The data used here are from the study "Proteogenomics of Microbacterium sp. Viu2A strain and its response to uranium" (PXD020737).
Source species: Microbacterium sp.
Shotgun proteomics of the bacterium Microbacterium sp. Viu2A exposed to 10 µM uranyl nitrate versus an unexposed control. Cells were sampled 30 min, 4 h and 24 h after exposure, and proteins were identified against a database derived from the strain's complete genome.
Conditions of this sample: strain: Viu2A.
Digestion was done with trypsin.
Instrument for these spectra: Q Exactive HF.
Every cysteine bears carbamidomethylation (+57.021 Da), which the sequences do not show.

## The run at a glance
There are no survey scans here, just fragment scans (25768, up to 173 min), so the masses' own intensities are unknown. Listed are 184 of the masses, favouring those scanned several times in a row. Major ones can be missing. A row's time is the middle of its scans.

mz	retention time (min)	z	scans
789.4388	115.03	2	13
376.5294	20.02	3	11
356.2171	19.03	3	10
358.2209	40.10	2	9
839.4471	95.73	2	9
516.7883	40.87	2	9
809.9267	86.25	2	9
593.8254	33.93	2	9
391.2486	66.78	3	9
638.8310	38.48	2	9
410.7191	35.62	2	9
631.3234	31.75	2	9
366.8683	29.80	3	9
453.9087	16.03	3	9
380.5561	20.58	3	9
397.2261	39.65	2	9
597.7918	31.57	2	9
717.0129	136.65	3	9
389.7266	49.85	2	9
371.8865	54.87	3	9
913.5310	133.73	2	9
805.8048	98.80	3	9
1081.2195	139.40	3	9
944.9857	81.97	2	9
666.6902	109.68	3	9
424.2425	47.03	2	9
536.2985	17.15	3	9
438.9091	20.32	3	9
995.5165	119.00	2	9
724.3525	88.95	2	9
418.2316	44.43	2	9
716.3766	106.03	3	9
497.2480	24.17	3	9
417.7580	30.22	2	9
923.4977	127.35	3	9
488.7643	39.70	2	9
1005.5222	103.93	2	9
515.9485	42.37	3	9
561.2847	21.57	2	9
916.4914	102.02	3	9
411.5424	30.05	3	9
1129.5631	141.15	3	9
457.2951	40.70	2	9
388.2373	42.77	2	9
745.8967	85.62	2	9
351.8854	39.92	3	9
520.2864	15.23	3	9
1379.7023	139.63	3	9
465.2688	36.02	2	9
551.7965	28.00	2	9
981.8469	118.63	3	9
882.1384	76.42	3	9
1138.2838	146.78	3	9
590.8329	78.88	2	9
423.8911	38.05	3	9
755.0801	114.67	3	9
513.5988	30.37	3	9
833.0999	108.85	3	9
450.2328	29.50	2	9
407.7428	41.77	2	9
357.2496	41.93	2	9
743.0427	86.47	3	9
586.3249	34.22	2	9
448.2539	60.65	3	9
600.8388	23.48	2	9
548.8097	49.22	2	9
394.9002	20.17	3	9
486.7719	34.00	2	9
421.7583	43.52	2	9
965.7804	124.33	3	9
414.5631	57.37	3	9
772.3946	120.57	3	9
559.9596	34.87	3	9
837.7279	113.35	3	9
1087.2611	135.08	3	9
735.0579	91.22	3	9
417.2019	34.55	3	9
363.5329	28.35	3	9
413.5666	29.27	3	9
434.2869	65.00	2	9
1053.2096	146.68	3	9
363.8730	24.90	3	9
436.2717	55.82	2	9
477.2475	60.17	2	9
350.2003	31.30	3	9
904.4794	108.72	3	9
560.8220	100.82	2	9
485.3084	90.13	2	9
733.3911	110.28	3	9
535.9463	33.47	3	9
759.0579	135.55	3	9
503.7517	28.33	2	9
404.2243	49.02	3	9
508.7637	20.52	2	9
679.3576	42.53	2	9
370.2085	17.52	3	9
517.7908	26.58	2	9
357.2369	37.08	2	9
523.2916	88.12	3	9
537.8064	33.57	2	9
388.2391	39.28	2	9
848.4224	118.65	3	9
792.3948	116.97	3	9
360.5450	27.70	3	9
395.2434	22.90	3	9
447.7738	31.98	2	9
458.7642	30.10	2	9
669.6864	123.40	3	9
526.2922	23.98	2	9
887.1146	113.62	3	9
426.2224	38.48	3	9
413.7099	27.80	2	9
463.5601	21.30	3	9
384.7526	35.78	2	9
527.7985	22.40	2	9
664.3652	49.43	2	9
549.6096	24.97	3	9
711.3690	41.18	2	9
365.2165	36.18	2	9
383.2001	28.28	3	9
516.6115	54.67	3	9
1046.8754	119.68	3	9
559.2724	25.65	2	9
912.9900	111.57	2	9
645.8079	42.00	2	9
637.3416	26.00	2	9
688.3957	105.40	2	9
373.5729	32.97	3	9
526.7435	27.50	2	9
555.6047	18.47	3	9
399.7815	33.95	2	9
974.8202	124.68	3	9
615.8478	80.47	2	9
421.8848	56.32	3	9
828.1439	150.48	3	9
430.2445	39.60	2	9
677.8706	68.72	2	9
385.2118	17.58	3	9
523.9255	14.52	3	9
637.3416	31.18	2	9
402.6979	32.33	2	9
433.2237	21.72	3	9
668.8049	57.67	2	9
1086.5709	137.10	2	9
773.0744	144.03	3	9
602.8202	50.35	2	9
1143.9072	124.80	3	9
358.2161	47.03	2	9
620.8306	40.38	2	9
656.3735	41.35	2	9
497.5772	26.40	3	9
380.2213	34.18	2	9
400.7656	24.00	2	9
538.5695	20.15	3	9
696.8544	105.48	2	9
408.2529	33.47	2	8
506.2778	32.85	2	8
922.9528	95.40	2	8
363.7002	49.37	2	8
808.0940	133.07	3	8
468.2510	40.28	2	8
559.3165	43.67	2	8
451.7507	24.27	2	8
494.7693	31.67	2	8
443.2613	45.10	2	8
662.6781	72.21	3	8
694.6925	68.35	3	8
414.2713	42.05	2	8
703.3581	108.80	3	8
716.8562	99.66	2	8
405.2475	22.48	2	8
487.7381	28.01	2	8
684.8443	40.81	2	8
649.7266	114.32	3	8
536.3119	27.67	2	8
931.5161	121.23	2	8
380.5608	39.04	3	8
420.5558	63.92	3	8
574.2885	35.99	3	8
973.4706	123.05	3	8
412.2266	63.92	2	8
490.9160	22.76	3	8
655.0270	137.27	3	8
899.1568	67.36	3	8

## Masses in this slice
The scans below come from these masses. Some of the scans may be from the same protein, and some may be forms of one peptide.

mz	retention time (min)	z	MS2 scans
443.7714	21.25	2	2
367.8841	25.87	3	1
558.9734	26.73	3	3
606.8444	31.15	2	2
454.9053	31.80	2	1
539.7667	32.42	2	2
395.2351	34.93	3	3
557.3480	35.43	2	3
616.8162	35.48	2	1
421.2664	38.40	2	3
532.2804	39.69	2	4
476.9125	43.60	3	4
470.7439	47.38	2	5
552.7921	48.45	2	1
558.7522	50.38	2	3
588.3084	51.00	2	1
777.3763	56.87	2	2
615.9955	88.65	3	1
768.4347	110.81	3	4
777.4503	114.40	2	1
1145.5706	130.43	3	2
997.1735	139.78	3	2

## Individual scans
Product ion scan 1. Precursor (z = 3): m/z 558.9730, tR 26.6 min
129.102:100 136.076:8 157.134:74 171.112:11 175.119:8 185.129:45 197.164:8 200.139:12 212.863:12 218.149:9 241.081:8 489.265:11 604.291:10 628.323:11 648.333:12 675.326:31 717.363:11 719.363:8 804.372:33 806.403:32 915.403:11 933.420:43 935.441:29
Likeliest peptide: KIVAEAKESATTEAAR
Posterior probability: 0.90
Protein: F0F1 ATP synthase subunit B (NMQ05_10740, A0ACD4B1V9, Microbacterium maritypicum)
Matched peaks: 175.119 y1, 648.333 y6, 719.363 y7, 806.403 y8, 935.441 y9, 717.363 y14^2
Probable second peptide in the scan: ALEEADGDVAK [z=2] - 185.129 b2, 218.149 y2, 489.265 y5, 604.291 y6, 675.326 y7, 804.372 y8, 933.420 y9

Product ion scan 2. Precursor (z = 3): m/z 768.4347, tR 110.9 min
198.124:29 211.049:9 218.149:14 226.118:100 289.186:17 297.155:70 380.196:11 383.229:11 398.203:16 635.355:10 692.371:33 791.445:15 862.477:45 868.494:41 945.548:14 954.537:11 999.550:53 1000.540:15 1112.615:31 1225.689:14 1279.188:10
Likeliest peptide: VAPQATPLATQLLHAVGFAQAAK
Posterior probability: 0.99
Protein: 2-oxoisovalerate dehydrogenase subunit alpha (MLI01_12640, A0A4Y4B6F8, Microbacterium maritypicum)
Matched peaks: 218.149 y2, 289.186 y3, 635.355 y6, 692.371 y7, 791.445 y8, 862.477 y9, 1112.615 y11, 868.494 y17^2, 954.537 y19^2, 198.124 internal-PQ-CO, 226.118 internal-PQ, 297.155 internal-APQ, 383.229 internal-ATPL, 398.203 internal-PQAT

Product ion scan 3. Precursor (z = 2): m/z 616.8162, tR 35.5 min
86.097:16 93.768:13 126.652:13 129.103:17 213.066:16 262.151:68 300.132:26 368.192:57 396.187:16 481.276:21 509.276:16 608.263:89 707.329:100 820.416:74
Likeliest peptide: LGGNALVSGSDSR
Posterior probability: 0.90
Protein: Flagellar hook-associated protein 1 (flgK, A0AAJ5VCY2, Microbacterium maritypicum)
Matched peaks: 262.151 y2, 608.263 y6, 707.329 y7, 820.416 y8, 396.187 b5-NH3, 509.276 b6-NH3, 300.132 internal-GGNA, 86.097 imm L/I

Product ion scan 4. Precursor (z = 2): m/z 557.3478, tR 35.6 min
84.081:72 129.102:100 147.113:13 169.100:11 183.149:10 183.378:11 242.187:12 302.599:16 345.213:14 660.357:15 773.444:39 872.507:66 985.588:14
Likeliest peptide: KLVIVESPTK
Posterior probability: 0.99
Protein: DNA topoisomerase 1 (topA_1, A0A4Y4B4J7, Microbacterium maritypicum)
Matched peaks: 147.113 y1, 345.213 y3, 660.357 y6, 773.444 y7, 872.507 y8, 985.588 y9, 242.187 b2, 129.102 y1-H2O, 84.081 imm K-NH3

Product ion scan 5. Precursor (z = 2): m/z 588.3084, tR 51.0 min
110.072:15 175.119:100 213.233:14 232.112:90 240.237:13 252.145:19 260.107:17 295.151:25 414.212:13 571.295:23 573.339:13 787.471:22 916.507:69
Likeliest peptide: CVETITPLSR
Posterior probability: 0.90
Protein: NUDIX hydrolase (F6W70_03810, A0A4Y4B4L8, Microbacterium maritypicum)
Matched peaks: 175.119 y1, 573.339 y5, 787.471 y7, 916.507 y8, 260.107 b2, 232.112 a2

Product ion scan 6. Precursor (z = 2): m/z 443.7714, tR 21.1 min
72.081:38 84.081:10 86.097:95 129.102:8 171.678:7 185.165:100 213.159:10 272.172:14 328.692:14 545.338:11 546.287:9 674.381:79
Likeliest peptide: IVEIVSAR
Posterior probability: 0.50
Alternative assignments: anything else (0.50)
Protein: a variant or close relative of Mannitol-1-phosphate 5-dehydrogenase (mtlD, A0A4Y4B8U3, Microbacterium maritypicum), if the peptide is right
Matched peaks: 545.338 y5, 674.381 y6, 213.159 b2, 328.692 y6-H2O^2, 185.165 a2, 72.081 imm V, 86.097 imm L/I

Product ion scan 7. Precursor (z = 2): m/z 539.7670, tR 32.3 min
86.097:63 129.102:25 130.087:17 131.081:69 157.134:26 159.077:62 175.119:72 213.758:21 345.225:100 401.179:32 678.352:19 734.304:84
Likeliest peptide: REDFADVAR
Posterior probability: 0.90
Protein: tRNA (Adenine-N1)-methyltransferase (NMQ05_09180, A0ACD4BB60, Microbacterium maritypicum)
Matched peaks: 175.119 y1, 345.225 y3, 678.352 y6, 401.179 b3, 734.304 b6

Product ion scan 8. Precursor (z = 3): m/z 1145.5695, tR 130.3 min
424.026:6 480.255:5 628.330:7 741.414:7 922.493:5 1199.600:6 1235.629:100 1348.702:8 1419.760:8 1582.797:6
Likeliest peptide: DTAVQLIDQSGAPVVDDQYALPDTDTLLAAYR
Posterior probability: 0.90
Protein: 2-oxoisovalerate dehydrogenase subunit alpha (MLI01_12640, A0A4Y4B6F8, Microbacterium maritypicum)
Matched peaks: 480.255 y4, 922.493 y8, 1235.629 y11, 1348.702 y12, 1419.760 y13, 1582.797 y14, 628.330 b6, 741.414 b7, 1199.600 b12

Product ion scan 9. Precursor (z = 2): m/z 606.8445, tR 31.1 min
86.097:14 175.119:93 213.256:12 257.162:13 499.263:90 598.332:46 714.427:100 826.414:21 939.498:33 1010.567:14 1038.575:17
Likeliest peptide: RINDQAGALVR
Posterior probability: 0.90
Protein: 2-oxoisovalerate dehydrogenase subunit alpha (MLI01_12640, A0A4Y4B6F8, Microbacterium maritypicum)
Matched peaks: 175.119 y1, 714.427 y7, 499.263 b4, 826.414 b8, 939.498 b9, 1038.575 b10, 257.162 y2-NH3, 1010.567 a10, 598.332 prec-NH3^2, 86.097 imm L/I

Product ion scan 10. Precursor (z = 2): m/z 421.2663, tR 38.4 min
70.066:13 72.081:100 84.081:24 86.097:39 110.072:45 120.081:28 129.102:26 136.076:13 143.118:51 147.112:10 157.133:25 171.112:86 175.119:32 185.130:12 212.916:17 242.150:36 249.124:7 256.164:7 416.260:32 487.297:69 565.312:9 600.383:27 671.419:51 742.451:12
Likeliest peptide: VAALAAAVR
Posterior probability: 0.99
Protein: Gamma-glutamyl phosphate reductase (proA, A0AAD4A0K4, Microbacterium maritypicum)
Matched peaks: 175.119 y1, 416.260 y4, 487.297 y5, 600.383 y6, 671.419 y7, 742.451 y8, 171.112 b2, 242.150 b3, 143.118 a2, 157.133 internal-AL-CO, 185.130 internal-AL, 256.164 internal-AAL, 72.081 imm V, 86.097 imm L/I

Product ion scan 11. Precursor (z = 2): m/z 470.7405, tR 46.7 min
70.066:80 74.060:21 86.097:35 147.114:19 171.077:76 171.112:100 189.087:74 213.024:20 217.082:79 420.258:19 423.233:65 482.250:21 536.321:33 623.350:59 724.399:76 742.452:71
Likeliest peptide: TDTSIFTR
Posterior probability: 0.99
Protein: HIT domain-containing protein (NMQ05_07875, A0ACD4BAW4, Microbacterium maritypicum)
Matched peaks: 423.233 y3, 536.321 y4, 623.350 y5, 724.399 y6, 217.082 b2, 74.060 a1, 189.087 a2, 86.097 imm L/I

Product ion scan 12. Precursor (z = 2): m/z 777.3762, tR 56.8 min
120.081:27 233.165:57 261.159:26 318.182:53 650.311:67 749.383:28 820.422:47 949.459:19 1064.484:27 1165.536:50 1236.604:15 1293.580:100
Likeliest peptide: LFGATDEAVSTESAR
Posterior probability: 0.99
Protein: Sphingosine kinase (MLI01_19900, A0A4Y4B5I1, Microbacterium maritypicum)
Matched peaks: 650.311 y6, 749.383 y7, 820.422 y8, 949.459 y9, 1064.484 y10, 1165.536 y11, 1293.580 y13, 261.159 b2, 318.182 b3, 233.165 a2, 120.081 imm F

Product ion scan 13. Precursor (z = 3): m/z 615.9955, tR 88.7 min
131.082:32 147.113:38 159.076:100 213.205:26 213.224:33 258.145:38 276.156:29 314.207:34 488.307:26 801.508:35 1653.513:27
Likeliest peptide: TGEGNRPDAFSLLLVEK
Posterior probability: 0.90
Protein: Acyl-CoA dehydrogenase family protein (PWF71_02580, A0AAJ6APV2, Microbacterium maritypicum)
Matched peaks: 147.113 y1, 276.156 y2, 488.307 y4, 801.508 y7, 159.076 b2, 258.145 y2-H2O, 131.082 a2, 314.207 internal-SLL

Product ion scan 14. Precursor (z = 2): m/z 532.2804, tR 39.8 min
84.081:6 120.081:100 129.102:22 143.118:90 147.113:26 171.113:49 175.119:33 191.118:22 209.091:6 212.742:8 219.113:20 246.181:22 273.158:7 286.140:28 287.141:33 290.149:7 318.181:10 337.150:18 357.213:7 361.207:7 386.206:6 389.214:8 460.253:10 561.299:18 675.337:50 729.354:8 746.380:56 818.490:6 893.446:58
Likeliest peptide: AVFANTAVDR
Posterior probability: 0.99
Protein: Mannitol-1-phosphate 5-dehydrogenase (mtlD, A0A4Y4B8U3, Microbacterium maritypicum)
Matched peaks: 175.119 y1, 290.149 y2, 460.253 y4, 561.299 y5, 746.380 y7, 893.446 y8, 171.113 b2, 318.181 b3, 389.214 b4, 729.354 y7-NH3, 143.118 a2, 191.118 internal-FA-CO, 219.113 internal-FA, 286.140 internal-AVD, 386.206 internal-NTAV, 120.081 imm F

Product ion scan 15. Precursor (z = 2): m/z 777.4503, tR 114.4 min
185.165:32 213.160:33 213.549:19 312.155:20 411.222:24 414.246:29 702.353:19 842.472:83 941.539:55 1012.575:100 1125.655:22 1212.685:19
Likeliest peptide: VLESIAVSLLDAAPR
Posterior probability: 0.99
Protein: Gamma-glutamyl phosphate reductase (proA, A0AAD4A0K4, Microbacterium maritypicum)
Matched peaks: 414.246 y4, 842.472 y8, 941.539 y9, 1012.575 y10, 1125.655 y11, 1212.685 y12, 213.160 b2, 411.222 b4-H2O, 185.165 a2

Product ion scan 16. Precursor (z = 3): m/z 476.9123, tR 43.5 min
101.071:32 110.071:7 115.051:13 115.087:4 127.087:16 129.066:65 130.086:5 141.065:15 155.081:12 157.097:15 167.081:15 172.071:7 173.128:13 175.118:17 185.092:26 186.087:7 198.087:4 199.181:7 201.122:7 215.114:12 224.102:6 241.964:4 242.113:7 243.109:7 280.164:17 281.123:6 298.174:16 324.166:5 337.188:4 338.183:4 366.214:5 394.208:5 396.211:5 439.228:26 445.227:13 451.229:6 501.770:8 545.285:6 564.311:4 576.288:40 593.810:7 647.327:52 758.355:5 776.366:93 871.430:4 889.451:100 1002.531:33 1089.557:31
Likeliest peptide: AGGGPSLIEAHTYR
Posterior probability: 0.99
Protein: 2-oxoisovalerate dehydrogenase subunit alpha (MLI01_12640, A0A4Y4B6F8, Microbacterium maritypicum)
Matched peaks: 175.118 y1, 338.183 y2, 439.228 y3, 576.288 y4, 647.327 y5, 324.166 y5^2, 776.366 y6, 889.451 y7, 445.227 y7^2, 1002.531 y8, 501.770 y8^2, 1089.557 y9, 545.285 y9^2, 593.810 y10^2, 129.066 b2, 186.087 b3, 243.109 b4, 758.355 y6-H2O, 871.430 y7-H2O, 101.071 a2, 215.114 a4, 115.051 internal-GG, 127.087 internal-GP-CO, 155.081 internal-GP, 157.097 internal-PS-CO, 167.081 internal-PS-H2O, 172.071 internal-GGG, 173.128 internal-SL-CO, 185.092 internal-PS, 201.122 internal-SL, 224.102 internal-GPS-H2O, 242.113 internal-GPS, 280.164 internal-PSL-H2O, 298.174 internal-PSL, 451.229 internal-IEAH, 110.071 imm H

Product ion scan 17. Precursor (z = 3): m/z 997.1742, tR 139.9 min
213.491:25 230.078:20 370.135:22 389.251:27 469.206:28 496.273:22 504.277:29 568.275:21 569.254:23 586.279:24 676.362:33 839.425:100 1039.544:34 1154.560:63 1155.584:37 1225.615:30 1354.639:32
Likeliest peptide: NDGTVVPGDLILVDAGVEADSLYTADITR
Posterior probability: 0.90
Protein: Xaa-Pro aminopeptidase (F6W70_05575, A0AAD3ZZT5, Microbacterium maritypicum)
Matched peaks: 389.251 y3, 504.277 y4, 676.362 y6, 839.425 y7, 1039.544 y9, 1154.560 y10, 1225.615 y11, 1354.639 y12, 230.078 b2, 586.279 b6, 370.135 b4-H2O, 469.206 b5-H2O, 568.275 b6-H2O, 569.254 b6-NH3, 496.273 internal-PGDLI

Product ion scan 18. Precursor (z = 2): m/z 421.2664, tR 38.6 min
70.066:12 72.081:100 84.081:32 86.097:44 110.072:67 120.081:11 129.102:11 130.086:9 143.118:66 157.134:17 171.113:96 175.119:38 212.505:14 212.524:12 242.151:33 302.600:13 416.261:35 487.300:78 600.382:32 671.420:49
Same precursor as scan 10 and at about the same time. Recurring here: that scan's b2, b3, y1, y4, y5, y6 and y7.
Likeliest peptide: VAALAAAVR
Posterior probability: 0.99
Protein: Gamma-glutamyl phosphate reductase (proA, A0AAD4A0K4, Microbacterium maritypicum)
Matched peaks: 175.119 y1, 416.261 y4, 487.300 y5, 600.382 y6, 671.420 y7, 171.113 b2, 242.151 b3, 143.118 a2, 72.081 imm V, 86.097 imm L/I

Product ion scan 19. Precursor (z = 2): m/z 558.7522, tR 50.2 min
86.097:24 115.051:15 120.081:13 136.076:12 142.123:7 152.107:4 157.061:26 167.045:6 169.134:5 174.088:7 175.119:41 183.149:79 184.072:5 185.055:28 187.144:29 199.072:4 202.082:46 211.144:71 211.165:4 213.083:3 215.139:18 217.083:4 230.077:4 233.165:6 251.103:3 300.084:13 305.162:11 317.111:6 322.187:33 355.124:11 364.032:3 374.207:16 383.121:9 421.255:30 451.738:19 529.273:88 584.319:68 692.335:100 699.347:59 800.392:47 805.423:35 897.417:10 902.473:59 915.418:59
Likeliest peptide: SNDTDYVFR
Posterior probability: 0.99
Protein: Xaa-Pro aminopeptidase (F6W70_05575, A0AAD3ZZT5, Microbacterium maritypicum)
Matched peaks: 175.119 y1, 322.187 y2, 421.255 y3, 584.319 y4, 699.347 y5, 800.392 y6, 915.418 y7, 202.082 b2, 317.111 b3, 305.162 y2-NH3, 897.417 y7-H2O, 184.072 b2-H2O, 185.055 b2-NH3, 300.084 b3-NH3, 174.088 a2, 199.072 internal-DT-H2O, 217.083 internal-DT, 230.077 internal-ND, 120.081 imm F, 136.076 imm Y
Probable second peptide in the scan: LTPLYPQER [z=2] - 215.139 b2, 529.273 y4, 692.335 y5, 805.423 y6, 902.473 y7

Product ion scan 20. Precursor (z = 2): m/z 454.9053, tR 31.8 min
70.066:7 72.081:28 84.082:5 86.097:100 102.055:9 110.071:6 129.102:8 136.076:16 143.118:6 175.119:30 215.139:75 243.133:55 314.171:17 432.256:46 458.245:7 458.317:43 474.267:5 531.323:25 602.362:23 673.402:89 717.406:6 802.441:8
Likeliest peptide: no peptide assigned

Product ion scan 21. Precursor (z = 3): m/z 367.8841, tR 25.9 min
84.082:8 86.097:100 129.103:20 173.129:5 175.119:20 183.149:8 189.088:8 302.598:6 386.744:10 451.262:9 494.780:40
Likeliest peptide: ISEGATLVRR
Posterior probability: 0.90
Protein: Endonuclease NucS (nucS, A0AAJ5VBD1, Microbacterium maritypicum)
Matched peaks: 175.119 y1, 386.744 y7^2, 451.262 y8^2, 494.780 y9^2, 173.129 a2, 86.097 imm L/I

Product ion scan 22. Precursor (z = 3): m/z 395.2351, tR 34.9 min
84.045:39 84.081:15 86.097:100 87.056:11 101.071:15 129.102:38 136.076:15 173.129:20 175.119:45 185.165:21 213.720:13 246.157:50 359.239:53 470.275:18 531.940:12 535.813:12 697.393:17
Likeliest peptide: LVRVDGGQLAR
Posterior probability: 0.99
Protein: DNA topoisomerase 1 (topA_1, A0A4Y4B4J7, Microbacterium maritypicum)
Matched peaks: 175.119 y1, 246.157 y2, 359.239 y3, 535.813 y10^2, 697.393 b7, 470.275 y4-NH3, 185.165 a2, 84.045 imm Q-NH3, 86.097 imm L/I, 101.071 imm Q

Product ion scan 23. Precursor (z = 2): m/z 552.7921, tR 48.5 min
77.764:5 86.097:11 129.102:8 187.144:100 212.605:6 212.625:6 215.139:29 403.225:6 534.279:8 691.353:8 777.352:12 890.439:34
Likeliest peptide: TILNEMGAQK
Posterior probability: 0.90
Protein: Probable cell division protein WhiA (whiA, A0A4Y4B8D2, Microbacterium maritypicum)
Matched peaks: 403.225 y4, 534.279 y5, 777.352 y7, 890.439 y8, 215.139 b2, 129.102 y1-H2O, 187.144 a2, 86.097 imm L/I

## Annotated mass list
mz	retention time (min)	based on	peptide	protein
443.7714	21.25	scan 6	IVEIVSAR (only a guess)	a variant or close relative of mtlD, if the peptide is right
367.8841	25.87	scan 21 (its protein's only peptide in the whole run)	ISEGATLVRR	nucS (rests on one peptide)
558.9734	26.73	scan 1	KIVAEAKESATTEAAR	F0F1 ATP synthase subunit B (A0ACD4B1V9)
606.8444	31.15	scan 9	RINDQAGALVR	2-oxoisovalerate dehydrogenase subunit alpha (A0A4Y4B6F8)
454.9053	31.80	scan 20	no label	-
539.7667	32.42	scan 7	REDFADVAR	tRNA (Adenine-N1)-methyltransferase (A0ACD4BB60)
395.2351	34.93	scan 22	LVRVDGGQLAR	DNA topoisomerase 1 (A0A4Y4B4J7)
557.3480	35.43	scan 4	KLVIVESPTK	DNA topoisomerase 1 (A0A4Y4B4J7)
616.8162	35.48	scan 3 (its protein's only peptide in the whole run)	LGGNALVSGSDSR	flgK (rests on one peptide)
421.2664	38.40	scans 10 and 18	VAALAAAVR	proA
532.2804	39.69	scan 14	AVFANTAVDR	mtlD
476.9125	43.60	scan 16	AGGGPSLIEAHTYR	2-oxoisovalerate dehydrogenase subunit alpha (A0A4Y4B6F8)
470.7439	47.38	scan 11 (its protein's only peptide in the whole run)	TDTSIFTR	HIT domain-containing protein (A0ACD4BAW4) (rests on one peptide)
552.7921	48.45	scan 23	TILNEMGAQK	whiA
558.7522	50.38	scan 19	SNDTDYVFR	Xaa-Pro aminopeptidase (A0AAD3ZZT5)
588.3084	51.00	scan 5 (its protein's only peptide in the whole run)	CVETITPLSR	NUDIX hydrolase (A0A4Y4B4L8) (rests on one peptide)
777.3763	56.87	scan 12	LFGATDEAVSTESAR	Sphingosine kinase (A0A4Y4B5I1)
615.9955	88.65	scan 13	TGEGNRPDAFSLLLVEK	Acyl-CoA dehydrogenase family protein (A0AAJ6APV2)
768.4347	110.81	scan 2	VAPQATPLATQLLHAVGFAQAAK	2-oxoisovalerate dehydrogenase subunit alpha (A0A4Y4B6F8)
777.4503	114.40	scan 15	VLESIAVSLLDAAPR	proA
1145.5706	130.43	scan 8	DTAVQLIDQSGAPVVDDQYALPDTDTLLAAYR	2-oxoisovalerate dehydrogenase subunit alpha (A0A4Y4B6F8)
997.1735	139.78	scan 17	NDGTVVPGDLILVDAGVEADSLYTADITR	Xaa-Pro aminopeptidase (A0AAD3ZZT5)

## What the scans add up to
- Scans 2, 8, 9 and 16: 4 peptides of 2-oxoisovalerate dehydrogenase subunit alpha (MLI01_12640, A0A4Y4B6F8, Microbacterium maritypicum). These scans cover residues 10-41, 48-58, 127-149 and 244-257 of its 372 residues.
- Scans 4 and 22: 2 peptides of DNA topoisomerase 1 (topA_1, A0A4Y4B4J7, Microbacterium maritypicum). These scans cover residues 6-15 and 221-231 of its 953 residues.
- Scans 10, 15 and 18: 2 peptides of Gamma-glutamyl phosphate reductase (proA, A0AAD4A0K4, Microbacterium maritypicum). These scans cover residues 31-45 and 77-85 of its 417 residues.
- Scans 17 and 19: 2 peptides of Xaa-Pro aminopeptidase (F6W70_05575, A0AAD3ZZT5, Microbacterium maritypicum). These scans cover residues 85-93 and 274-302 of its 473 residues.